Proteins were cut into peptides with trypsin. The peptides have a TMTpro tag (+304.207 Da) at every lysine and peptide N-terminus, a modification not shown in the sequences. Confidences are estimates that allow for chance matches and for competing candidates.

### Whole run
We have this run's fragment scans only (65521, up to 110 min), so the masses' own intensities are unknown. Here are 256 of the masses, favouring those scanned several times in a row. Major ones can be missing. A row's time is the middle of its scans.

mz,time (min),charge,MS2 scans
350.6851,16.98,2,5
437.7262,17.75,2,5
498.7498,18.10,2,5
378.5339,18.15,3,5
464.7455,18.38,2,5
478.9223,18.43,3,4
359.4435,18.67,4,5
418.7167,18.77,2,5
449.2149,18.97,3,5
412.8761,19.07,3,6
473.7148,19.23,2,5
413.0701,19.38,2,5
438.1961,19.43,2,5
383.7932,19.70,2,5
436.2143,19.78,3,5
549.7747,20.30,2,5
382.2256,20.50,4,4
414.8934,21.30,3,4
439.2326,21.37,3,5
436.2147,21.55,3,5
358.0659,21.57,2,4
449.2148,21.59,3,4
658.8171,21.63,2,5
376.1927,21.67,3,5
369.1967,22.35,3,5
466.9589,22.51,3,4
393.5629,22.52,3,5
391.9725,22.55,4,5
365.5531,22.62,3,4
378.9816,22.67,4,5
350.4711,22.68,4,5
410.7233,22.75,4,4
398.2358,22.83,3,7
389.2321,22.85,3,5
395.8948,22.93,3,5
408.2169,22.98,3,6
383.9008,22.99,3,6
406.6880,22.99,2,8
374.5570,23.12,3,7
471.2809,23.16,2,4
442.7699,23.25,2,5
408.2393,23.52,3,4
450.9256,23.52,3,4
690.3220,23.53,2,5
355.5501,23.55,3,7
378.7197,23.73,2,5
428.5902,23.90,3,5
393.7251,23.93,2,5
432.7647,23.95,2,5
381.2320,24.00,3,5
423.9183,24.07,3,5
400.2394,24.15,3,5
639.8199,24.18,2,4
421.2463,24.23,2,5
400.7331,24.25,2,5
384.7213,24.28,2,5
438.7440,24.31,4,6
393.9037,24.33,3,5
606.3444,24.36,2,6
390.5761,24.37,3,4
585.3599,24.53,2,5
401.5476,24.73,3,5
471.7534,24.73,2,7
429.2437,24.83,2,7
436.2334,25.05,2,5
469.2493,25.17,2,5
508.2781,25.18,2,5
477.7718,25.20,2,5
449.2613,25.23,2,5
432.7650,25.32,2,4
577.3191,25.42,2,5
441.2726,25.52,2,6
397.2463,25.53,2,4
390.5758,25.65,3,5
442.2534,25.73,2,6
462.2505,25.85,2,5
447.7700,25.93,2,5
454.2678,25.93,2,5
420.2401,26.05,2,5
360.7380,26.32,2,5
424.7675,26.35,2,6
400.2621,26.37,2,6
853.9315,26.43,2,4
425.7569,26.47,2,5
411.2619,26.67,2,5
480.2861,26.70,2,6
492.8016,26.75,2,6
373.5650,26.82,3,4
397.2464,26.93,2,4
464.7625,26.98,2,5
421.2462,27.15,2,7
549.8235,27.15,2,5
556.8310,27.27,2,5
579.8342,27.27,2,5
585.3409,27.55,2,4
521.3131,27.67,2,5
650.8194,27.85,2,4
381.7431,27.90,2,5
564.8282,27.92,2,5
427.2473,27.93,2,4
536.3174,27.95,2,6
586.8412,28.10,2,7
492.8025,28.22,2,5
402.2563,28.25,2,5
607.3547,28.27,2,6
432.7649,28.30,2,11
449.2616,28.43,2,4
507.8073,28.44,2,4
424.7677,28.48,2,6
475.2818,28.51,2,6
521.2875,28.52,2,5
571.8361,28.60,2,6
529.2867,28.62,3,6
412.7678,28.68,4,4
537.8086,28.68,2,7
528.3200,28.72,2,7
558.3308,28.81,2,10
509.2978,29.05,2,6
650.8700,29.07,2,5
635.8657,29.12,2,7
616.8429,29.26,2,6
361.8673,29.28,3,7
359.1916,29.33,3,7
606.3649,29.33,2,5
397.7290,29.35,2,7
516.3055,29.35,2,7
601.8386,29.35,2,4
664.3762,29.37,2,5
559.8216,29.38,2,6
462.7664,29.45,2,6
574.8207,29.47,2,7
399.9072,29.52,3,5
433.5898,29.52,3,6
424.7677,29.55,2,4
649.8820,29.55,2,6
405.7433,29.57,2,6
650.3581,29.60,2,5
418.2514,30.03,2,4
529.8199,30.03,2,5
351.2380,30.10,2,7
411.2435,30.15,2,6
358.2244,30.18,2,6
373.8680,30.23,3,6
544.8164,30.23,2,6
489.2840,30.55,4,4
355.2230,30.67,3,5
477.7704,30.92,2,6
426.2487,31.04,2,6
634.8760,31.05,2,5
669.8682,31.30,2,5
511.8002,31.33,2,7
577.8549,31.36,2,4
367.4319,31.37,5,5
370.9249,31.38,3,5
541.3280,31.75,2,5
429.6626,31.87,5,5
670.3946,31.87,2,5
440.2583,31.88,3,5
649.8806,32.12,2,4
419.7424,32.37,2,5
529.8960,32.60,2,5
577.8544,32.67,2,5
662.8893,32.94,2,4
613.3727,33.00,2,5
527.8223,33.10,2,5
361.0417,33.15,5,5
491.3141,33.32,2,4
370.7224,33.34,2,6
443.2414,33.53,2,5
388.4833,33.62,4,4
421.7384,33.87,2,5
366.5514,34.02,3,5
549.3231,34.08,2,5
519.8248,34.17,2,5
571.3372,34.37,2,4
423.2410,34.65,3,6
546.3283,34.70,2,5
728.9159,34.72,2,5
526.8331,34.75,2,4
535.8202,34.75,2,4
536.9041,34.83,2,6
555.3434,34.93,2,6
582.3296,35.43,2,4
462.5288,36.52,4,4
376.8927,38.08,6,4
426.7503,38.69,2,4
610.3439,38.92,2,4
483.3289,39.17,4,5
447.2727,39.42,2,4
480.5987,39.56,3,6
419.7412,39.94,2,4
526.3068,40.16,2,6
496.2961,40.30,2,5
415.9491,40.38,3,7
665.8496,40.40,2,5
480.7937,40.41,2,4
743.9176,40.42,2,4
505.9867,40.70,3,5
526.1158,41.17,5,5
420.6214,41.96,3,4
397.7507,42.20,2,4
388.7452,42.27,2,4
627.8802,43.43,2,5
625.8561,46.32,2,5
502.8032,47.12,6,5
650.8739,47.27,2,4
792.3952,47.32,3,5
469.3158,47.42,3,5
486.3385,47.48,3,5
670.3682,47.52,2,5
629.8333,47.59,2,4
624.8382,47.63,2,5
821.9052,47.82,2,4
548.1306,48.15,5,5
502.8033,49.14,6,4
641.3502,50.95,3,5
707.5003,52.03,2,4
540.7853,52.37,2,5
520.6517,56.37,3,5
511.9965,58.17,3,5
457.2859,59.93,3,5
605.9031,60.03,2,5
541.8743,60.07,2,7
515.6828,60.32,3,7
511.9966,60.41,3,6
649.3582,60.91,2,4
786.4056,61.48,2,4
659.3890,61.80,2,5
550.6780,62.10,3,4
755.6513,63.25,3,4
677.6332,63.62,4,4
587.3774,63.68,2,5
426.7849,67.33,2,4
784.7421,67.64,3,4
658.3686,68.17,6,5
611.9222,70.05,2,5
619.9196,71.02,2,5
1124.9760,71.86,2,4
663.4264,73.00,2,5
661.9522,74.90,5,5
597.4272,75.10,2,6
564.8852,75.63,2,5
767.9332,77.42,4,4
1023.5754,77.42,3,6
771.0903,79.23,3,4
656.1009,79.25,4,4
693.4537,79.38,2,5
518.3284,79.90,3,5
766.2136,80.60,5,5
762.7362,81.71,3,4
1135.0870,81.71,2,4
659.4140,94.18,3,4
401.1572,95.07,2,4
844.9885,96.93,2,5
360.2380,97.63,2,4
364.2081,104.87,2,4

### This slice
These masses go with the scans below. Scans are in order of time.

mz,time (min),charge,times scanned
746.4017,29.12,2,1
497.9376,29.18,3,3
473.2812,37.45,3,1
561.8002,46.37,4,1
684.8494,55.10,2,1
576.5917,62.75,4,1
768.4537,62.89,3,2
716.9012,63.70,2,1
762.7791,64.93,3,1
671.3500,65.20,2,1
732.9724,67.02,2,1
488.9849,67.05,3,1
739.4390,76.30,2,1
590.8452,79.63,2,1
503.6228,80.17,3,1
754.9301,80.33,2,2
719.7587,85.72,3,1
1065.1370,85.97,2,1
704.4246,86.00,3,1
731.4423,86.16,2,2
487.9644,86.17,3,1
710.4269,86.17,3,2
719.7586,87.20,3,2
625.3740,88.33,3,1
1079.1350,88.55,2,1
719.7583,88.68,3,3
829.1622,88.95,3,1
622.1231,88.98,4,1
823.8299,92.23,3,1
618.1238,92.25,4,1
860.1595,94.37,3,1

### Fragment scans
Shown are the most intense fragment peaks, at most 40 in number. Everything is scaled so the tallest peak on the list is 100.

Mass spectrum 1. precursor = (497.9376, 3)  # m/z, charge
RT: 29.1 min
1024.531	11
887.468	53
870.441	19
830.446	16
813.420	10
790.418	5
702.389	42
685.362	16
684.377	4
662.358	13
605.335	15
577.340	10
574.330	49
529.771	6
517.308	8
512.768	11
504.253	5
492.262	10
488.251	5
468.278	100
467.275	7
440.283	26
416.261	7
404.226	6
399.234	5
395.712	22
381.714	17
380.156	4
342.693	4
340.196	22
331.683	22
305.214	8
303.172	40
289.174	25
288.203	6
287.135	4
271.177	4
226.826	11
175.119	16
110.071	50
Peak annotations: 175.12: y1+ +R; 288.20: y2+ +I; 416.26: y3+ +Q; 517.31: y4+ +T; 574.33: y5+ +G; 702.39: y6+ +Q; 830.45: y7+ +Q; 887.47: y8+ +G; 1024.53: y9+ +H; 512.77: y9++; 468.28: b1+ +Y; 605.34: b2+ +H; 303.17: b2++; 662.36: b3+ +G; 331.68: b3++; 790.42: b4+ +Q; 395.71: b4++; 488.25: b6++ +QG; 271.18: y2-NH3+; 399.23: y3-NH3+; 684.38: y6-H2O+; 685.36: y6-NH3+; 342.69: y6-H2O++; 813.42: y7-NH3+; 870.44: y8-NH3+; 504.25: y9-NH3++; 529.77: b7-H2O++; 440.28: a1+; 577.34: a2+; 492.26: parent-NH3+++; 287.14: QGT internal; 110.07: immonium H; 305.21: intact tag
Likeliest peptide: YHGQQGTQIR, almost certain, 99%

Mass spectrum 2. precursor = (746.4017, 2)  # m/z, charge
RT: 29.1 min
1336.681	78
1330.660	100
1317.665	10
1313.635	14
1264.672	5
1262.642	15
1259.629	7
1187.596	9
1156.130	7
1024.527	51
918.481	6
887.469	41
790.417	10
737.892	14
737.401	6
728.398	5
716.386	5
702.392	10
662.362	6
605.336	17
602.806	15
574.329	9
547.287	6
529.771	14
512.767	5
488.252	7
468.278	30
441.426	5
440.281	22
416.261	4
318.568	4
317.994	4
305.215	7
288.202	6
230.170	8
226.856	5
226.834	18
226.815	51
The same neutral mass as scan 1, at another charge and at about the same time. Shared peaks include scan 1's b6++, y2+, y3+, y5+, y6+, y8+, y9+ and y9++.
Peak annotations: 288.20: y2+ +IR; 416.26: y3+ +Q; 574.33: y5+ +GT; 702.39: y6+ +Q; 887.47: y8+ +GQ; 1024.53: y9+ +H; 512.77: y9++; 468.28: b1+ +Y; 605.34: b2+ +H; 662.36: b3+ +G; 790.42: b4+ +Q; 918.48: b5+ +Q; 488.25: b6++ +G; 602.81: b8++ +TQ; 529.77: b7-H2O++; 440.28: a1+; 737.40: parent-H2O++; 737.89: parent-NH3++; 305.22: intact tag
Likeliest peptide: YHGQQGTQIR, almost certain, 99%

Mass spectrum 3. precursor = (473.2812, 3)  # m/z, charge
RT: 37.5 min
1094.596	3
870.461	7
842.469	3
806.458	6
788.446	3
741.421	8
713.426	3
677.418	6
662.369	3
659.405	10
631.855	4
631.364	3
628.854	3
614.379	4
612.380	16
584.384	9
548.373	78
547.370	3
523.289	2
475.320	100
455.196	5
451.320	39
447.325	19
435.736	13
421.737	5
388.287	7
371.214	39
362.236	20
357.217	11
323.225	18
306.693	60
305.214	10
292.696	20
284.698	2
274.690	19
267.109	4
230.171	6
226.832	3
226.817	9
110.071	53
Peak annotations: 451.32: y1+ +K; 548.37: y2+ +P; 274.69: y2++; 677.42: y3+ +E; 806.46: y4+ +E; 362.24: b1+ +G; 475.32: b2+ +L; 612.38: b3+ +H; 306.69: b3++; 741.42: b4+ +E; 371.21: b4++; 870.46: b5+ +E; 435.74: b5++; 659.41: y3-H2O+; 788.45: y4-H2O+; 447.33: a2+; 584.38: a3+; 713.43: a4+; 842.47: a5+; 267.11: HE internal; 110.07: immonium H; 305.21: intact tag
Likeliest peptide: GLHEEPK, almost certain, 99%

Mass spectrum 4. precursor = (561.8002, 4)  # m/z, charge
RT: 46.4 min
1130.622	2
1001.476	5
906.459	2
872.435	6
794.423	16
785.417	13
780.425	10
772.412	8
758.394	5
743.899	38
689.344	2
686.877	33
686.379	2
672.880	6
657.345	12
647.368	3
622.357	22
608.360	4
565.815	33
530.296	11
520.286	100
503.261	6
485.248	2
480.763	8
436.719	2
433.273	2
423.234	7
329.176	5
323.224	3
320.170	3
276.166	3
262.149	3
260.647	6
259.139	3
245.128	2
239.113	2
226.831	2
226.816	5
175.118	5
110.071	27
Peak annotations: 175.12: y1+ +R; 276.17: y2+ +T; 423.23: y3+ +F; 520.29: y4+ +P; 260.65: y4++; 657.35: y5+ +H; 329.18: y5++; 758.39: y6+ +T; 872.44: y7+ +N; 436.72: y7++; 1001.48: y8+ +E; 906.46: y16++; 433.27: b1+ +Q; 480.76: b6++; 530.30: b7++ +V; 1130.62: b8+ +A; 565.82: b8++; 622.36: b9++ +L; 686.88: b10++ +E; 743.90: b11++ +N; 794.42: b12++ +T; 259.14: y2-NH3+; 503.26: y4-NH3+; 320.17: y5-H2O++; 785.42: b12-H2O++; 239.11: TH internal; 245.13: PF internal; 110.07: immonium H
Likeliest peptide: QANRGEVALENTHPFTR, almost certain, 99%

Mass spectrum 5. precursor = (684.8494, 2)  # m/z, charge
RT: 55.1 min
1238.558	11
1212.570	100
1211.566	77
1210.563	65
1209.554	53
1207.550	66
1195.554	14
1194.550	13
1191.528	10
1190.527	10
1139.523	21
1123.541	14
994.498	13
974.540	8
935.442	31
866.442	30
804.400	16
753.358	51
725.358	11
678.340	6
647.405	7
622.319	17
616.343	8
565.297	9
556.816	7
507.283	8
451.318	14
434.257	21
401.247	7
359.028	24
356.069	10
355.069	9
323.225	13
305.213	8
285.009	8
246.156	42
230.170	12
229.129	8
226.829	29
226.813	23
Peak annotations: 246.16: y2+ +AR; 616.34: y5+ +LQE; 804.40: y7+ +GM; 935.44: y8+ +M; 434.26: b1+ +E; 565.30: b2+ +M; 622.32: b3+ +G; 753.36: b4+ +M; 866.44: b5+ +L; 994.50: b6+ +Q; 1123.54: b7+ +E; 229.13: y2-NH3+; 305.21: intact tag
Likeliest peptide: EMGMLQEAR, almost certain, 99%

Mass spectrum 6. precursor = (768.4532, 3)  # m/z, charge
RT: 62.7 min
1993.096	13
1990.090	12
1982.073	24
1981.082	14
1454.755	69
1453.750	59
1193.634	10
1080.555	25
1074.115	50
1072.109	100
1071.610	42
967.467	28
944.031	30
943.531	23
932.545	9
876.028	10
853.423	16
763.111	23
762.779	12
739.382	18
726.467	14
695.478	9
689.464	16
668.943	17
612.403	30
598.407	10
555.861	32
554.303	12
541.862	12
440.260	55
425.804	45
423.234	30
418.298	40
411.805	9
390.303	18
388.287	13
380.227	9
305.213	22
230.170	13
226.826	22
Peak annotations: 440.26: y4+; 554.30: y5+ +N; 739.38: y7+ +GQ; 853.42: y8+ +N; 967.47: y9+ +N; 1080.56: y10+ +L; 1193.63: y11+ +L; 1453.75: y13+ +PY; 943.53: y14++ +K; 418.30: b1+ +I; 425.80: b2++ +K; 555.86: b4++ +PY; 612.40: b5++ +L; 668.94: b6++ +L; 932.55: b11++; 423.23: y4-NH3+; 390.30: a1+; 762.78: parent-NH3+++; 305.21: intact tag; 763.11: parent-NH3+++ M+1; 944.03: y14++ M+1; 1454.76: y13+ M+1
Likeliest peptide: IKPYLLNNGQNPPAR, almost certain, 99%

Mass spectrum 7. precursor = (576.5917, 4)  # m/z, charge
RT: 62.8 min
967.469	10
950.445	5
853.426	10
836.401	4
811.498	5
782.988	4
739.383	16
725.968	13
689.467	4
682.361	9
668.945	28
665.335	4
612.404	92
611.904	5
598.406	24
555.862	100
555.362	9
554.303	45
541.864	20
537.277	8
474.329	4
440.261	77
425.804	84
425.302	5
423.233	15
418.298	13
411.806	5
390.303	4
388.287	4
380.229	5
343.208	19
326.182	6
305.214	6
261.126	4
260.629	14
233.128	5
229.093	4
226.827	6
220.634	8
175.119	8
The same neutral mass as scan 6, in a different charge state and at about the same time. Shared peaks include scan 6's b4++, b5++, b6++, y4+, y5+, y7+, y8+ and y9+.
Peak annotations: 175.12: y1+ +R; 343.21: y3+ +PA; 440.26: y4+ +P; 220.63: y4++; 554.30: y5+ +N; 682.36: y6+ +Q; 739.38: y7+ +G; 853.43: y8+ +N; 967.47: y9+ +N; 418.30: b1+ +I; 425.80: b2++ +K; 474.33: b3++ +P; 555.86: b4++ +Y; 612.40: b5++ +L; 668.95: b6++ +L; 725.97: b7++ +N; 782.99: b8++ +N; 811.50: b9++ +G; 326.18: y3-NH3+; 423.23: y4-NH3+; 537.28: y5-NH3+; 665.34: y6-NH3+; 836.40: y8-NH3+; 950.45: y9-NH3+; 390.30: a1+; 229.09: NN internal; 305.21: intact tag
Likeliest peptide: IKPYLLNNGQNPPAR, almost certain, 99%

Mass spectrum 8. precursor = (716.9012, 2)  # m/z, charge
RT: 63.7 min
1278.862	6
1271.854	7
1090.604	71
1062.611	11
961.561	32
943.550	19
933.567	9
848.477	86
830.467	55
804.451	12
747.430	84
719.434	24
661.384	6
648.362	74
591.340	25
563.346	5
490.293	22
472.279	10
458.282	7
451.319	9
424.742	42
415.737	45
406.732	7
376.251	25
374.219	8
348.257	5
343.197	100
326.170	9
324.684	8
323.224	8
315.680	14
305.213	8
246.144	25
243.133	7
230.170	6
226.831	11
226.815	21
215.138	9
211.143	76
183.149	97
Peak annotations: 246.14: y2+ +IN; 343.20: y3+ +P; 376.25: b1+ +A; 490.29: b2+ +N; 591.34: b3+ +T; 648.36: b4+ +G; 747.43: b5+ +V; 848.48: b6+ +T; 961.56: b7+ +L; 1090.60: b8+ +E; 326.17: y3-NH3+; 472.28: b2-H2O+; 830.47: b6-H2O+; 943.55: b7-H2O+; 348.26: a1+; 563.35: a3+; 719.43: a5+; 933.57: a7+; 1062.61: a8+; 183.15: PI-CO internal; 211.14: PI internal; 215.14: TL internal; 243.13: LE internal; 305.21: intact tag
Likeliest peptide: ANTGVTLEPIN, almost certain, 99%

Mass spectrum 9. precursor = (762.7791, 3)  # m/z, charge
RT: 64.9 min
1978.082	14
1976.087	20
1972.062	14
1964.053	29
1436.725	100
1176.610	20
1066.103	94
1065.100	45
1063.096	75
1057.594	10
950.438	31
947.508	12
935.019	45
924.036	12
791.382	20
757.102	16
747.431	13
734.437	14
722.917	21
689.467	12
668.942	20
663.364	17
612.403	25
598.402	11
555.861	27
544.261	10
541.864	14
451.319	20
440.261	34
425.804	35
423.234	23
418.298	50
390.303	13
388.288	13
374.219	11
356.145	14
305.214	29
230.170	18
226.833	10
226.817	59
Peak annotations: 440.26: y4+; 950.44: y9+; 1176.61: y11+ +LL; 1436.73: y13+ +PY; 935.02: y14++ +K; 418.30: b1+ +I; 425.80: b2++ +K; 555.86: b4++ +PY; 612.40: b5++ +L; 668.94: b6++ +L; 924.04: b11++; 423.23: y4-NH3+; 390.30: a1+; 757.10: parent-NH3+++; 305.21: intact tag
Likeliest peptide: IKPYLLN[Ammonia-loss]NGQNPPAR, less likely, 10% or IKPYLLNN[Ammonia-loss]GQNPPAR, less likely, 10% or IKPYLLNNGQN[Ammonia-loss]PPAR, less likely, 10% or IKPYLLNNGQ[Ammonia-loss]NPPAR, less likely, 5%
The peaks do not settle the modification site.

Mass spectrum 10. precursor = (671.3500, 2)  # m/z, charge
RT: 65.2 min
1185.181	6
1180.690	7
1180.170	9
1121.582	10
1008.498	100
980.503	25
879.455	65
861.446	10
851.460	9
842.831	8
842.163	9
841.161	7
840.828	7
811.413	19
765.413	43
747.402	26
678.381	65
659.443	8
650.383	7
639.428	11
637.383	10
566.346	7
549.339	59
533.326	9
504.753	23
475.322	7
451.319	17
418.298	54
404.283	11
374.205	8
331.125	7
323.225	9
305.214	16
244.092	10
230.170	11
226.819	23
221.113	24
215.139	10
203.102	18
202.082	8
Peak annotations: 221.11: y2+ +TT; 418.30: b1+ +L; 549.34: b2+ +M; 678.38: b3+ +E; 765.41: b4+ +S; 879.46: b5+ +N; 1008.50: b6+ +E; 1121.58: b7+ +L; 203.10: y2-H2O+; 747.40: b4-H2O+; 861.45: b5-H2O+; 650.38: a3+; 851.46: a5+; 980.50: a6+; 202.08: SN internal; 215.14: LT internal; 244.09: NE internal; 331.13: ESN internal; 305.21: intact tag
Likeliest peptide: LMESNELTT, highly likely, 95%

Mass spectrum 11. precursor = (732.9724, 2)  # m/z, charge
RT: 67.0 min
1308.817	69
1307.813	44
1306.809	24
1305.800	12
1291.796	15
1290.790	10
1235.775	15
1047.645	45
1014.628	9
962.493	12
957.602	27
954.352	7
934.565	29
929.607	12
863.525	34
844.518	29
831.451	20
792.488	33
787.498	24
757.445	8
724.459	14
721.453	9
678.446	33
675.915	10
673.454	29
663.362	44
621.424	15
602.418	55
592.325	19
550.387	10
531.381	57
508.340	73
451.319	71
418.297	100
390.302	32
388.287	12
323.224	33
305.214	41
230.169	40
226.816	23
Peak annotations: 451.32: y1+ +K; 508.34: y2+ +G; 621.42: y3+ +I; 678.45: y4+ +G; 792.49: y5+ +N; 863.53: y6+ +A; 934.57: y7+ +A; 1047.65: y8+ +L; 418.30: b1+ +I; 531.38: b2+ +L; 602.42: b3+ +A; 673.45: b4+ +A; 787.50: b5+ +N; 844.52: b6+ +G; 957.60: b7+ +I; 1014.63: b8+ +G; 390.30: a1+; 929.61: a7+; 724.46: parent-NH3++; 305.21: intact tag
Likeliest peptide: ILAANGIGK, almost certain, 99%
Another precursor seems to contribute: ESAAPAMPGHDGMGGMGGMM, 3+, precursor 732.65. Ions: 592.33: b3+; 663.36: b4+; 831.45: b6+; 962.49: b7+

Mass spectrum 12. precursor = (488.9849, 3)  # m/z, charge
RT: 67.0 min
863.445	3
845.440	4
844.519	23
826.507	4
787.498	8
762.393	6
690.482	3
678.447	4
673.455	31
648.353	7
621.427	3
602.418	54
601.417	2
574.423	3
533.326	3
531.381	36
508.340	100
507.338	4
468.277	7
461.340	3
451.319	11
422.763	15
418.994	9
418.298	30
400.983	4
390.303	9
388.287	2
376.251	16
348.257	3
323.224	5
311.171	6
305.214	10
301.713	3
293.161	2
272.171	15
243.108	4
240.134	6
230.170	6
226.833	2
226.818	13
The same neutral mass as scan 11, in a different charge state and at about the same time. The peaks in common include that scan's b3+, b4+, b5+, b6+, y1+, y2+, y3+ and y4+.
Peak annotations: 451.32: y1+ +K; 508.34: y2+ +G; 621.43: y3+ +I; 678.45: y4+ +G; 418.30: b1+ +I; 531.38: b2+ +L; 602.42: b3+ +A; 673.46: b4+ +A; 787.50: b5+ +N; 844.52: b6+ +G; 826.51: b6-H2O+; 390.30: a1+; 574.42: a3+; 243.11: ANG internal; 305.21: intact tag
Likeliest peptide: ILAANGIGK, almost certain, 99%

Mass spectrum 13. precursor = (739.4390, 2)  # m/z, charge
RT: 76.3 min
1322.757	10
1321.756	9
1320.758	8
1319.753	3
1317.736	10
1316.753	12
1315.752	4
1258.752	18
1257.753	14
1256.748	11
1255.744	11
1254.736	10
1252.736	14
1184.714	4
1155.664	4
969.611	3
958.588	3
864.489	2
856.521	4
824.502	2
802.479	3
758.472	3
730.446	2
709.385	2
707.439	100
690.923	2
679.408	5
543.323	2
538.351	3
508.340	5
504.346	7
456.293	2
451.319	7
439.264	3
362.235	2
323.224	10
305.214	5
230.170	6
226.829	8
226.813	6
Peak annotations: 456.29: y4+; 543.32: y5+ +S; 856.52: y8+ +SIL; 969.61: y9+ +I; 362.24: b1+ +G; 709.39: b4+ +M[Oxidation]IS; 439.26: y4-NH3+; 758.47: b5-CH4SO+; 958.59: b7-CH4SO+; 707.44: parent-CH4SO++; 305.21: intact tag
Likeliest peptide: GM[Oxidation]ISILSPLAR, highly likely, 90%

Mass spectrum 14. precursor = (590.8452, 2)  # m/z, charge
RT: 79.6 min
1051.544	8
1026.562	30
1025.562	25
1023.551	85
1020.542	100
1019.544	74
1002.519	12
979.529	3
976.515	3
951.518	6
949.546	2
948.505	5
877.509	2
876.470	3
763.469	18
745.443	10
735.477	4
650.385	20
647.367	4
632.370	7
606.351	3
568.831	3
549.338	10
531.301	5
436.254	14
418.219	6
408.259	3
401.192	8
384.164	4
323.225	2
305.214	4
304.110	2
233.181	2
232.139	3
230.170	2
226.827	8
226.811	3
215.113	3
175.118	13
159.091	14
Peak annotations: 175.12: y1+ +R; 232.14: y2+ +G; 418.22: y3+ +W; 531.30: y4+ +L; 436.25: b1+ +M; 549.34: b2+ +I; 650.39: b3+ +T; 763.47: b4+ +L; 949.55: b5+ +W; 215.11: y2-NH3+; 401.19: y3-NH3+; 632.37: b3-H2O+; 408.26: a1+; 735.48: a4+; 159.09: immonium W; 305.21: intact tag
Likeliest peptide: MITLWGR, almost certain, 99%

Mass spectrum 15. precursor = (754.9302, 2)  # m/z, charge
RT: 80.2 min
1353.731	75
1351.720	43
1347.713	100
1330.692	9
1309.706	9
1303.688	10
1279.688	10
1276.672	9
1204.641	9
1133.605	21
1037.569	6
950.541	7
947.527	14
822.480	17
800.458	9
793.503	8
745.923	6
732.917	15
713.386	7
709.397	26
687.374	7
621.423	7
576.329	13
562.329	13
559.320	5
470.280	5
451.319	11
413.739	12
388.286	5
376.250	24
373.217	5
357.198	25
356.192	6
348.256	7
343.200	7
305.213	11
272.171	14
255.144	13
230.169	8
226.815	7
Peak annotations: 272.17: y2+ +PR; 373.22: y3+ +T; 559.32: y5+ +SV; 687.37: y6+ +Q; 800.46: y7+ +I; 947.53: y8+ +F; 1133.61: y9+ +W; 376.25: b1+ +A; 562.33: b2+ +W; 709.40: b3+ +F; 822.48: b4+ +I; 950.54: b5+ +Q; 1037.57: b6+ +S; 255.14: y2-NH3+; 356.19: y3-NH3+; 348.26: a1+; 745.92: parent-H2O++; 305.21: intact tag
Likeliest peptide: AWFIQSVTPR, almost certain, 99%
Another precursor seems to contribute: VGDHLILTKPLGTGTLTAGLK, 4+, precursor 755.22. Ions: 451.32: y1+; 576.33: b3+; 621.42: y3+; 713.39: b4+; 793.50: y5+

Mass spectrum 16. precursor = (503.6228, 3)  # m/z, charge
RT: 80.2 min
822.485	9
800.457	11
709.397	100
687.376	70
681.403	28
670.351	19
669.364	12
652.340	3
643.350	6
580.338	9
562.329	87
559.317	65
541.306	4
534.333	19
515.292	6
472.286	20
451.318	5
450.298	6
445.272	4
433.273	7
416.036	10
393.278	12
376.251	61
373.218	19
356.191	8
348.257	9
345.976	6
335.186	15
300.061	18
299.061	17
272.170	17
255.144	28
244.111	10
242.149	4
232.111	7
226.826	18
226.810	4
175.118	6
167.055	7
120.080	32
Same neutral mass as scan 15, at another charge and at about the same time. The peaks in common include that scan's b2+, b3+, b4+, y2+, y3+, y5+, y6+ and y7+.
Peak annotations: 175.12: y1+ +R; 272.17: y2+ +P; 373.22: y3+ +T; 472.29: y4+ +V; 559.32: y5+ +S; 687.38: y6+ +Q; 800.46: y7+ +I; 376.25: b1+ +A; 562.33: b2+ +W; 709.40: b3+ +F; 822.49: b4+ +I; 255.14: y2-NH3+; 356.19: y3-NH3+; 541.31: y5-H2O+; 669.36: y6-H2O+; 670.35: y6-NH3+; 335.19: y6-H2O++; 348.26: a1+; 534.33: a2+; 681.40: a3+; 242.15: IQ internal; 120.08: immonium F
Likeliest peptide: AWFIQSVTPR, almost certain, 99%

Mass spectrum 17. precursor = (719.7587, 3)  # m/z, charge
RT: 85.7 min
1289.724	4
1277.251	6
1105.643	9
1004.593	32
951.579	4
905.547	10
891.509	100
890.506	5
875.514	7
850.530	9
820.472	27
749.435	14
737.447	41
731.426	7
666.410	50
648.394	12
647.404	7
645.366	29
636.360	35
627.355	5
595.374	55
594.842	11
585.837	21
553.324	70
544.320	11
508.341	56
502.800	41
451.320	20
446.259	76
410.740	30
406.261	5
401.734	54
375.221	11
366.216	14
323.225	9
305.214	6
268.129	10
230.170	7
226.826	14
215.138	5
Peak annotations: 451.32: y1+ +K; 508.34: y2+ +G; 595.37: y3+ +S; 666.41: y4+ +A; 737.45: y5+ +A; 850.53: y6+ +L; 951.58: y7+ +T; 406.26: b1+ +T; 648.39: b3+ +T[Formyl]L; 749.44: b4+ +T; 820.47: b5+ +A; 891.51: b6+ +A; 1004.59: b7+ +I; 1105.64: b8+ +T; 731.43: b4-H2O+; 1289.72: b10-H2O+; 215.14: LT internal; 305.21: intact tag
Likeliest peptide: TT[Formyl]LTAAITTTLAASGK, about even, 60% or TTLT[Formyl]AAITTTLAASGK, less likely, 25%
The peaks do not settle the modification site.

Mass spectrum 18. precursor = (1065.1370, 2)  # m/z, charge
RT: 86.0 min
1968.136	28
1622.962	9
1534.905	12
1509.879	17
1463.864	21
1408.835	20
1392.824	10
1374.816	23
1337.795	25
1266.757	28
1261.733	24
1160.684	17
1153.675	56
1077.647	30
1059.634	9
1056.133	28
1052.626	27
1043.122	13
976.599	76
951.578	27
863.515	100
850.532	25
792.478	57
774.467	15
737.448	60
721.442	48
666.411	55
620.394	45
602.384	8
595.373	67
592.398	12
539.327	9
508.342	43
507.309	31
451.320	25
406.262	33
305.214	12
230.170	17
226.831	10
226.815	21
Peak annotations: 451.32: y1+ +K; 508.34: y2+ +G; 595.37: y3+ +S; 666.41: y4+ +A; 737.45: y5+ +A; 850.53: y6+ +L; 951.58: y7+ +T; 1052.63: y8+ +T; 1153.68: y9+ +T; 1266.76: y10+ +I; 1337.80: y11+ +A; 1408.84: y12+ +A; 1509.88: y13+ +T; 1622.96: y14+ +L; 406.26: b1+ +T; 507.31: b2+ +T; 620.39: b3+ +L; 721.44: b4+ +T; 792.48: b5+ +A; 863.52: b6+ +A; 976.60: b7+ +I; 1077.65: b8+ +T; 1392.82: b11+ +TTL; 1463.86: b12+ +A; 1534.91: b13+ +A; 602.38: b3-H2O+; 774.47: b5-H2O+; 1059.63: b8-H2O+; 1160.68: b9-H2O+; 1261.73: b10-H2O+; 1374.82: b11-H2O+; 592.40: a3+; 1056.13: parent-H2O++; 305.21: intact tag
Likeliest peptide: TTLTAAITTTLAASGK, almost certain, 99%

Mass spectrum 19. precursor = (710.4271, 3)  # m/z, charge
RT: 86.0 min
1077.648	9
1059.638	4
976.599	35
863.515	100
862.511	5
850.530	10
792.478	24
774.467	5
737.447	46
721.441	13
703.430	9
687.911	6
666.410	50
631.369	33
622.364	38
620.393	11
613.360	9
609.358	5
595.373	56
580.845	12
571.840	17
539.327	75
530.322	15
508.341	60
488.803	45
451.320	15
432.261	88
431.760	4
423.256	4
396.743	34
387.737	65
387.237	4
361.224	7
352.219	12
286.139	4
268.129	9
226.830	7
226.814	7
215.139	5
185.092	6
The same neutral mass as scan 18, at another charge and at about the same time. Shared peaks include that scan's b7+, b8+, y1+, y2+, y3+, y4+, y5+ and y6+.
Peak annotations: 451.32: y1+ +K; 508.34: y2+ +G; 595.37: y3+ +S; 666.41: y4+ +A; 737.45: y5+ +A; 850.53: y6+ +L; 862.51: y15++; 620.39: b3+ +TTL; 721.44: b4+ +T; 792.48: b5+ +A; 863.52: b6+ +A; 976.60: b7+ +I; 1077.65: b8+ +T; 703.43: b4-H2O+; 774.47: b5-H2O+; 1059.64: b8-H2O+; 215.14: TL internal
Likeliest peptide: TTLTAAITTTLAASGK, almost certain, 99%

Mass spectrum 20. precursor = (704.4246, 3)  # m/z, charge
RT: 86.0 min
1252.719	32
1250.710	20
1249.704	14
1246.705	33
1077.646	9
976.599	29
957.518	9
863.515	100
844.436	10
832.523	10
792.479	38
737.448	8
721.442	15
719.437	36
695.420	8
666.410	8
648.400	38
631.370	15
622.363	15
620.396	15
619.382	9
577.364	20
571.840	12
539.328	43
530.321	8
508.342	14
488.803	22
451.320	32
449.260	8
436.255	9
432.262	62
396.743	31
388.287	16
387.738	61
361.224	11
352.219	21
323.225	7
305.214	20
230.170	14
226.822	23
Against scan 18, the neutral mass is about 18.01 Da lighter. The peaks in common include scan 18's b3+, b4+, b5+, b6+, b7+, b8+, y1+ and y2+. Moved by the same mass: scan 18's y3+ to 577.36, y4+ to 648.40, y5+ to 719.44, y6+ to 832.52.
Peak annotations: 451.32: y1+ +K; 508.34: y2+ +G; 577.36: y3+ +S[Dehydrated]; 648.40: y4+ +A; 719.44: y5+ +A; 832.52: y6+ +L; 620.40: b3+ +TTL; 721.44: b4+ +T; 792.48: b5+ +A; 863.52: b6+ +A; 976.60: b7+ +I; 1077.65: b8+ +T; 631.37: y4-NH3+; 305.21: intact tag
Likeliest peptide: TTLTAAITTTLAAS[Dehydrated]GK, highly likely, 90%

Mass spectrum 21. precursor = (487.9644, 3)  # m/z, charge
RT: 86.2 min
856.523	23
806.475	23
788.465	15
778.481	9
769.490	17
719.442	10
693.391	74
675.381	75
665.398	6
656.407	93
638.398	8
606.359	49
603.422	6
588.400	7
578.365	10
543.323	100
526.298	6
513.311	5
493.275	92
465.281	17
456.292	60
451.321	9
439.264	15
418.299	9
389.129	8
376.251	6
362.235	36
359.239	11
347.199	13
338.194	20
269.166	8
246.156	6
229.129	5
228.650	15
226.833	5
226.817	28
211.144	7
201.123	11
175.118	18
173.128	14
Relative to scan 13, this peptide measures about 15.99 Da lighter. The peaks in common include scan 13's b1+, y4+, y5+ and y8+. Shifted by that mass: that scan's b4+ to 693.39.
Peak annotations: 175.12: y1+ +R; 246.16: y2+ +A; 359.24: y3+ +L; 456.29: y4+ +P; 228.65: y4++; 543.32: y5+ +S; 656.41: y6+ +L; 769.49: y7+ +I; 856.52: y8+ +S; 362.24: b1+ +G; 493.28: b2+ +M; 606.36: b3+ +I; 693.39: b4+ +S; 806.48: b5+ +I; 229.13: y2-NH3+; 439.26: y4-NH3+; 526.30: y5-NH3+; 638.40: y6-H2O+; 675.38: b4-H2O+; 788.47: b5-H2O+; 465.28: a2+; 578.37: a3+; 665.40: a4+; 778.48: a5+; 173.13: IS-CO internal; 201.12: IS internal; 211.14: PL internal
Likeliest peptide: GMISILSPLAR, almost certain, 99%

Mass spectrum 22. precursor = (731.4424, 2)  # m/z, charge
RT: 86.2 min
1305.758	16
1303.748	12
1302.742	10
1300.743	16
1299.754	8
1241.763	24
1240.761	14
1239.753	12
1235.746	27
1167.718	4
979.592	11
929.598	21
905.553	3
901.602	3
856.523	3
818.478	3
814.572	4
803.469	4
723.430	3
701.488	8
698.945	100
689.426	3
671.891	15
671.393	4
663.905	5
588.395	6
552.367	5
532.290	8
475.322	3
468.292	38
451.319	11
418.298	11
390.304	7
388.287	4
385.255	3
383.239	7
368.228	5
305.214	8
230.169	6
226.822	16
Peak annotations: 385.26: y3+ +PLR; 532.29: y4+ +M[Oxidation]; 418.30: b1+ +I; 475.32: b2+ +G; 701.49: b4+ +LL; 814.57: b5+ +L; 929.60: b6+ +D; 368.23: y3-NH3+; 468.29: y4-CH4SO+; 979.59: y9-CH4SO+; 390.30: a1+; 901.60: a6+; 698.95: parent-CH4SO++; 305.21: intact tag
Likeliest peptide: IGLLLDM[Oxidation]PLR selected as M+1, highly likely, 85%

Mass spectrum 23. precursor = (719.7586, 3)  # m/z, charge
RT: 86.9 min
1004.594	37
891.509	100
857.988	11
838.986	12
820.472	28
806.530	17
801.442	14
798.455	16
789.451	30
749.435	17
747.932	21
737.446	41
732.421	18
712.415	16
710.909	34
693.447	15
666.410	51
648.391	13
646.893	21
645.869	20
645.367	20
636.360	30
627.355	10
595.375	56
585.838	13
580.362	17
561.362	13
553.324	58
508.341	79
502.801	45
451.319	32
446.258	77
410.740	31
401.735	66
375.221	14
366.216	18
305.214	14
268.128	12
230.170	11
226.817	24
Peak annotations: 451.32: y1+ +K; 508.34: y2+ +G; 595.38: y3+ +S; 666.41: y4+ +A; 737.45: y5+ +A; 648.39: b3+ +T[Formyl]TL; 749.44: b4+ +T; 820.47: b5+ +A; 891.51: b6+ +A; 1004.59: b7+ +I; 305.21: intact tag
Likeliest peptide: T[Formyl]TLTAAITTTLAASGK, about even, 40% or TT[Formyl]LTAAITTTLAASGK, about even, 40%
The peaks do not settle the modification site.

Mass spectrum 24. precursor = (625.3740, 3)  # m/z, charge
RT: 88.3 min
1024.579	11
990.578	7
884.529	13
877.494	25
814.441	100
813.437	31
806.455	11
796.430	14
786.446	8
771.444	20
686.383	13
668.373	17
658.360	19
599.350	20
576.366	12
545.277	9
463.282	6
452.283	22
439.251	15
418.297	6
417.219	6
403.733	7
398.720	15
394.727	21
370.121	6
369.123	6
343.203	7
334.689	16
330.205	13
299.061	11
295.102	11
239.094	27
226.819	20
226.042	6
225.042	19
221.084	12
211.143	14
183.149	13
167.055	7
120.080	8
Peak annotations: 417.22: y3+ +NQR; 545.28: y4+ +Q; 658.36: y5+ +L; 771.44: y6+ +L; 884.53: y7+ +L; 599.35: y10++ +EAL; 463.28: b2+ +AS; 576.37: b3+ +I; 806.46: b5+ +TE; 877.49: b6+ +A; 990.58: b7+ +L
Likeliest peptide: ASITEALLLLQNQR, almost certain, 99%

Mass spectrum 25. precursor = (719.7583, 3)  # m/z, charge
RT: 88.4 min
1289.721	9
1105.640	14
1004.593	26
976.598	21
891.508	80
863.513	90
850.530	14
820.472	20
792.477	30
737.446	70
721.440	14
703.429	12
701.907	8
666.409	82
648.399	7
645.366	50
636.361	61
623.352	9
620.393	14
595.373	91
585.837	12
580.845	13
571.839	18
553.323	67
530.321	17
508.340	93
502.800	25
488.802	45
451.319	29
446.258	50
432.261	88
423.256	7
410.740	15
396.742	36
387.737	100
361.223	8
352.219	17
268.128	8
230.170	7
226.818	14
Relative to scan 19, the neutral mass is about 27.99 Da heavier. The peaks in common include that scan's b6+, b7+, y1+, y2+, y3+, y4+, y5+ and y6+. Shifted by that mass: scan 19's b8+ to 1105.64.
Peak annotations: 451.32: y1+ +K; 508.34: y2+ +G; 595.37: y3+ +S; 666.41: y4+ +A; 737.45: y5+ +A; 850.53: y6+ +L; 620.39: b3+ +TTL; 721.44: b4+ +T; 792.48: b5+ +A; 863.51: b6+ +A; 976.60: b7+ +I; 1105.64: b8+ +T[Formyl]; 648.40: y4-H2O+; 703.43: b4-H2O+; 1289.72: b10-H2O+
Likeliest peptide: TTLTAAIT[Formyl]TTLAASGK, more likely than not, 80%

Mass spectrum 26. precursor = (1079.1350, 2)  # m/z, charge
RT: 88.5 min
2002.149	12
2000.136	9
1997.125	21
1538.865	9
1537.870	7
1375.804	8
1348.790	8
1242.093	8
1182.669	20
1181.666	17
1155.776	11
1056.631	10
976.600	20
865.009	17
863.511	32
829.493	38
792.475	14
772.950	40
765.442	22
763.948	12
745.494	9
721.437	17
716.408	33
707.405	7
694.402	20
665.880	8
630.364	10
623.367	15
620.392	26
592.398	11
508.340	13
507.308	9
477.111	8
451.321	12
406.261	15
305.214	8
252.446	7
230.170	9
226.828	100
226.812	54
Relative to scan 19, this peptide measures about 28.00 Da heavier. Shared peaks include that scan's b3+, b4+, b5+, b6+, b7+, y1+ and y2+. Shifted by that mass: that scan's y3+ to 623.37, y4+ to 694.40, y5+ to 765.44.
Peak annotations: 451.32: y1+ +K; 508.34: y2+ +G; 623.37: y3+ +S[Formyl]; 694.40: y4+ +A; 765.44: y5+ +A; 1181.67: y9+; 1537.87: y13+; 406.26: b1+ +T; 507.31: b2+ +T; 620.39: b3+ +L; 721.44: b4+ +T; 792.48: b5+ +A; 863.51: b6+ +A; 976.60: b7+ +I; 592.40: a3+; 305.21: intact tag; 1182.67: y9+ M+1; 1538.87: y13+ M+1
Likeliest peptide: TTLTAAITTTLAAS[Formyl]GK, highly likely, 90%

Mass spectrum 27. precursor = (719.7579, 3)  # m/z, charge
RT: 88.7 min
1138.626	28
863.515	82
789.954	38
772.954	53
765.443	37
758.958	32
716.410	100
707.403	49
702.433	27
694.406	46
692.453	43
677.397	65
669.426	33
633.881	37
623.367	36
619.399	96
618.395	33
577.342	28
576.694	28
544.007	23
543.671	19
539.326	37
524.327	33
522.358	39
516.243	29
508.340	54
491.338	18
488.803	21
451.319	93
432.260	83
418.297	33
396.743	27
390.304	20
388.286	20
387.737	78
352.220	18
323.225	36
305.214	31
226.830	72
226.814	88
Peak annotations: 451.32: y1+ +K; 508.34: y2+ +G; 623.37: y3+ +S[Formyl]; 694.41: y4+ +A; 765.44: y5+ +A; 863.52: b6+; 305.21: intact tag
Likeliest peptide: TTLTAAITTTLAAS[Formyl]GK, about even, 40%

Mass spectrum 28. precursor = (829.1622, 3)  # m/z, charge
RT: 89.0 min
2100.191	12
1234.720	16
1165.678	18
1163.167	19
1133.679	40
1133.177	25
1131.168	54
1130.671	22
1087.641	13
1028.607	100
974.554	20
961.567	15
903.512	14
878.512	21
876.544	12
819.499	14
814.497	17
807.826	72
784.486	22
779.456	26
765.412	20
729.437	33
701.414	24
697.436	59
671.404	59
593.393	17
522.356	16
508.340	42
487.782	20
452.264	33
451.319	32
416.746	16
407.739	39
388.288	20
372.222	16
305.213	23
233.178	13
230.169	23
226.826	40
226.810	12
Peak annotations: 451.32: y1+ +K; 508.34: y2+ +G; 671.40: y3+ +Y; 784.49: y4+ +I; 1028.61: y6+ +PF; 765.41: b4+; 729.44: b7++ +LFK; 701.41: b4-CH4SO+; 814.50: b5-CH4SO+; 961.57: b6-CH4SO+; 807.83: parent-CH4SO+++; 305.21: intact tag
Likeliest peptide: M[Oxidation]ALELFKPFIYGK, almost certain, 99%

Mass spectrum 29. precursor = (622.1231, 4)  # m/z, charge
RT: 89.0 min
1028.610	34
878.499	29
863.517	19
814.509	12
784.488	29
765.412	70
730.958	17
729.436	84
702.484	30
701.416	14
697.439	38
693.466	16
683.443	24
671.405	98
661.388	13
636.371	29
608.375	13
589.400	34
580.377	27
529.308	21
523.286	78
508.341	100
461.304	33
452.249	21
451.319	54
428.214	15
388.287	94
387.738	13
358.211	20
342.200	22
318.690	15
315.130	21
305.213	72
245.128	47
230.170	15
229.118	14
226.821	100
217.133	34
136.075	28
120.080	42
Same neutral mass as scan 28, in a different charge state and at about the same time. Recurring here: scan 28's b4+, b7++, y1+, y2+, y3+, y4+ and y6+.
Peak annotations: 451.32: y1+ +K; 508.34: y2+ +G; 671.41: y3+ +Y; 784.49: y4+ +I; 1028.61: y6+ +PF; 730.96: y7++ +K; 452.25: b1+ +M[Oxidation]; 523.29: b2+ +A; 636.37: b3+ +L; 765.41: b4+ +E; 878.50: b5+ +L; 729.44: b7++ +FK; 701.42: b4-CH4SO+; 608.38: a3+; 217.13: PF-CO internal; 245.13: PF internal; 358.21: PFI internal; 580.38: FK internal; 693.47: LFK internal; 120.08: immonium F; 136.08: immonium Y; 305.21: intact tag
Likeliest peptide: M[Oxidation]ALELFKPFIYGK, almost certain, 99%

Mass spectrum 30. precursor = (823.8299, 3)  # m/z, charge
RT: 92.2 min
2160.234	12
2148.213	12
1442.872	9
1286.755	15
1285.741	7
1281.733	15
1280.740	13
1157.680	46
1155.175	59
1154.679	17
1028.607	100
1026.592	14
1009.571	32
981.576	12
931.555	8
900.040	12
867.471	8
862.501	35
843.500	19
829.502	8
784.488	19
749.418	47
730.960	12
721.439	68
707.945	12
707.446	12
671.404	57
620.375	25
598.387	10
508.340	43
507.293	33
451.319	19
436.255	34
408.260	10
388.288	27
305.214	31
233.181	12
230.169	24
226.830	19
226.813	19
Compared with scan 29, the neutral mass is about 16.00 Da lighter. Shared peaks include that scan's y1+, y2+, y3+, y4+, y6+ and y7++. Shifted by that mass: scan 29's b1+ to 436.26, b2+ to 507.29, b3+ to 620.38, b4+ to 749.42, b5+ to 862.50.
Peak annotations: 451.32: y1+ +K; 508.34: y2+ +G; 671.40: y3+ +Y; 784.49: y4+ +I; 931.56: y5+ +F; 1028.61: y6+ +P; 730.96: y7++ +K; 436.26: b1+ +M; 507.29: b2+ +A; 620.38: b3+ +L; 749.42: b4+ +E; 862.50: b5+ +L; 1009.57: b6+ +F; 721.44: b7++ +K; 843.50: b9++ +PF; 900.04: b10++ +I; 981.58: b11++ +Y; 408.26: a1+; 305.21: intact tag
Likeliest peptide: MALELFKPFIYGK, almost certain, 99%

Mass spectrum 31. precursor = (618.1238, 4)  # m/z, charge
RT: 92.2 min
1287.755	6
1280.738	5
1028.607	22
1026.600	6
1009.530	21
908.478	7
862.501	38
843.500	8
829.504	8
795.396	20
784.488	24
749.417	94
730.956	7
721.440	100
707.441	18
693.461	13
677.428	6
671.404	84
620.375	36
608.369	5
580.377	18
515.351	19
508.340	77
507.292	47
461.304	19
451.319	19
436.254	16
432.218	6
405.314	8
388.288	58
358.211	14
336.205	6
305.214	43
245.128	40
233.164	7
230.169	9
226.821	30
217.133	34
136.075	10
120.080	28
Same neutral mass as scan 30, in a different charge state and at about the same time. Shared peaks include that scan's b7++, b9++, y1+, y2+, y3+, y4+, y6+ and y7++.
Peak annotations: 451.32: y1+ +K; 508.34: y2+ +G; 671.40: y3+ +Y; 336.21: y3++; 784.49: y4+ +I; 1028.61: y6+ +PF; 730.96: y7++ +K; 436.25: b1+ +M; 507.29: b2+ +A; 620.38: b3+ +L; 749.42: b4+ +E; 862.50: b5+ +L; 721.44: b7++ +FK; 843.50: b9++ +PF; 217.13: PF-CO internal; 245.13: PF internal; 358.21: PFI internal; 580.38: FK internal; 677.43: FKP internal; 693.46: LFK internal; 120.08: immonium F; 136.08: immonium Y; 305.21: intact tag
Likeliest peptide: MALELFKPFIYGK, almost certain, 99%

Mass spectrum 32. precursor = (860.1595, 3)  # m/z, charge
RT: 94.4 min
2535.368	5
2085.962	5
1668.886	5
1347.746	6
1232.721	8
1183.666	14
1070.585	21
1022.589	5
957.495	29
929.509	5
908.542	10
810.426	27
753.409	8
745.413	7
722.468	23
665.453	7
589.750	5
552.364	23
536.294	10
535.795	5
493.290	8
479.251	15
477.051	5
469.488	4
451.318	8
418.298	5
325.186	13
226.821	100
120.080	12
Peak annotations: 451.32: y1+ +K; 552.36: y2+ +T; 665.45: y3+ +I; 722.47: y4+ +G; 908.54: y5+ +W; 1022.59: y6+ +N; 1232.72: y8+ +PL; 493.29: b2+ +ST; 753.41: b4+ +PY; 810.43: b5+ +G; 957.50: b6+ +F; 1070.59: b7+ +L; 1183.67: b8+ +I; 325.19: PLN internal; 120.08: immonium F
Likeliest peptide: STPYGFLIYPLNWGITK, almost certain, 99%

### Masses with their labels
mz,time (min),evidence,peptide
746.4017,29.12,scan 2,YHGQQGTQIR
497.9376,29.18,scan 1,YHGQQGTQIR
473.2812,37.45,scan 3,GLHEEPK
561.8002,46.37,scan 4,QANRGEVALENTHPFTR
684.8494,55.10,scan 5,EMGMLQEAR
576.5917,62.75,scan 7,IKPYLLNNGQNPPAR
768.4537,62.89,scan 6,IKPYLLNNGQNPPAR
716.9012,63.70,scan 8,ANTGVTLEPIN
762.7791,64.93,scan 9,IKPYLLN[Ammonia-loss]NGQNPPAR (only a guess)
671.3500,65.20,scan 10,LMESNELTT
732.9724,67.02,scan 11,ILAANGIGK
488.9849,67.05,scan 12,ILAANGIGK
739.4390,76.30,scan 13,GM[Oxidation]ISILSPLAR
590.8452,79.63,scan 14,MITLWGR
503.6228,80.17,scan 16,AWFIQSVTPR
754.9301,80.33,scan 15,AWFIQSVTPR
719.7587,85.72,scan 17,TT[Formyl]LTAAITTTLAASGK (site uncertain)
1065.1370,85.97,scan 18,TTLTAAITTTLAASGK
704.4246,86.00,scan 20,TTLTAAITTTLAAS[Dehydrated]GK
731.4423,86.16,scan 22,IGLLLDM[Oxidation]PLR selected as M+1
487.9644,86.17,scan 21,GMISILSPLAR
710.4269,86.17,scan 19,TTLTAAITTTLAASGK
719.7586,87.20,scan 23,T[Formyl]TLTAAITTTLAASGK (site uncertain)
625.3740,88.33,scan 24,ASITEALLLLQNQR
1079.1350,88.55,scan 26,TTLTAAITTTLAAS[Formyl]GK
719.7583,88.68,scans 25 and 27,TTLTAAIT[Formyl]TTLAASGK (uncertain)
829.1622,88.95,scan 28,M[Oxidation]ALELFKPFIYGK
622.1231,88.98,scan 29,M[Oxidation]ALELFKPFIYGK
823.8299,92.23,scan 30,MALELFKPFIYGK
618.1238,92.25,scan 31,MALELFKPFIYGK
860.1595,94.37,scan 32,STPYGFLIYPLNWGITK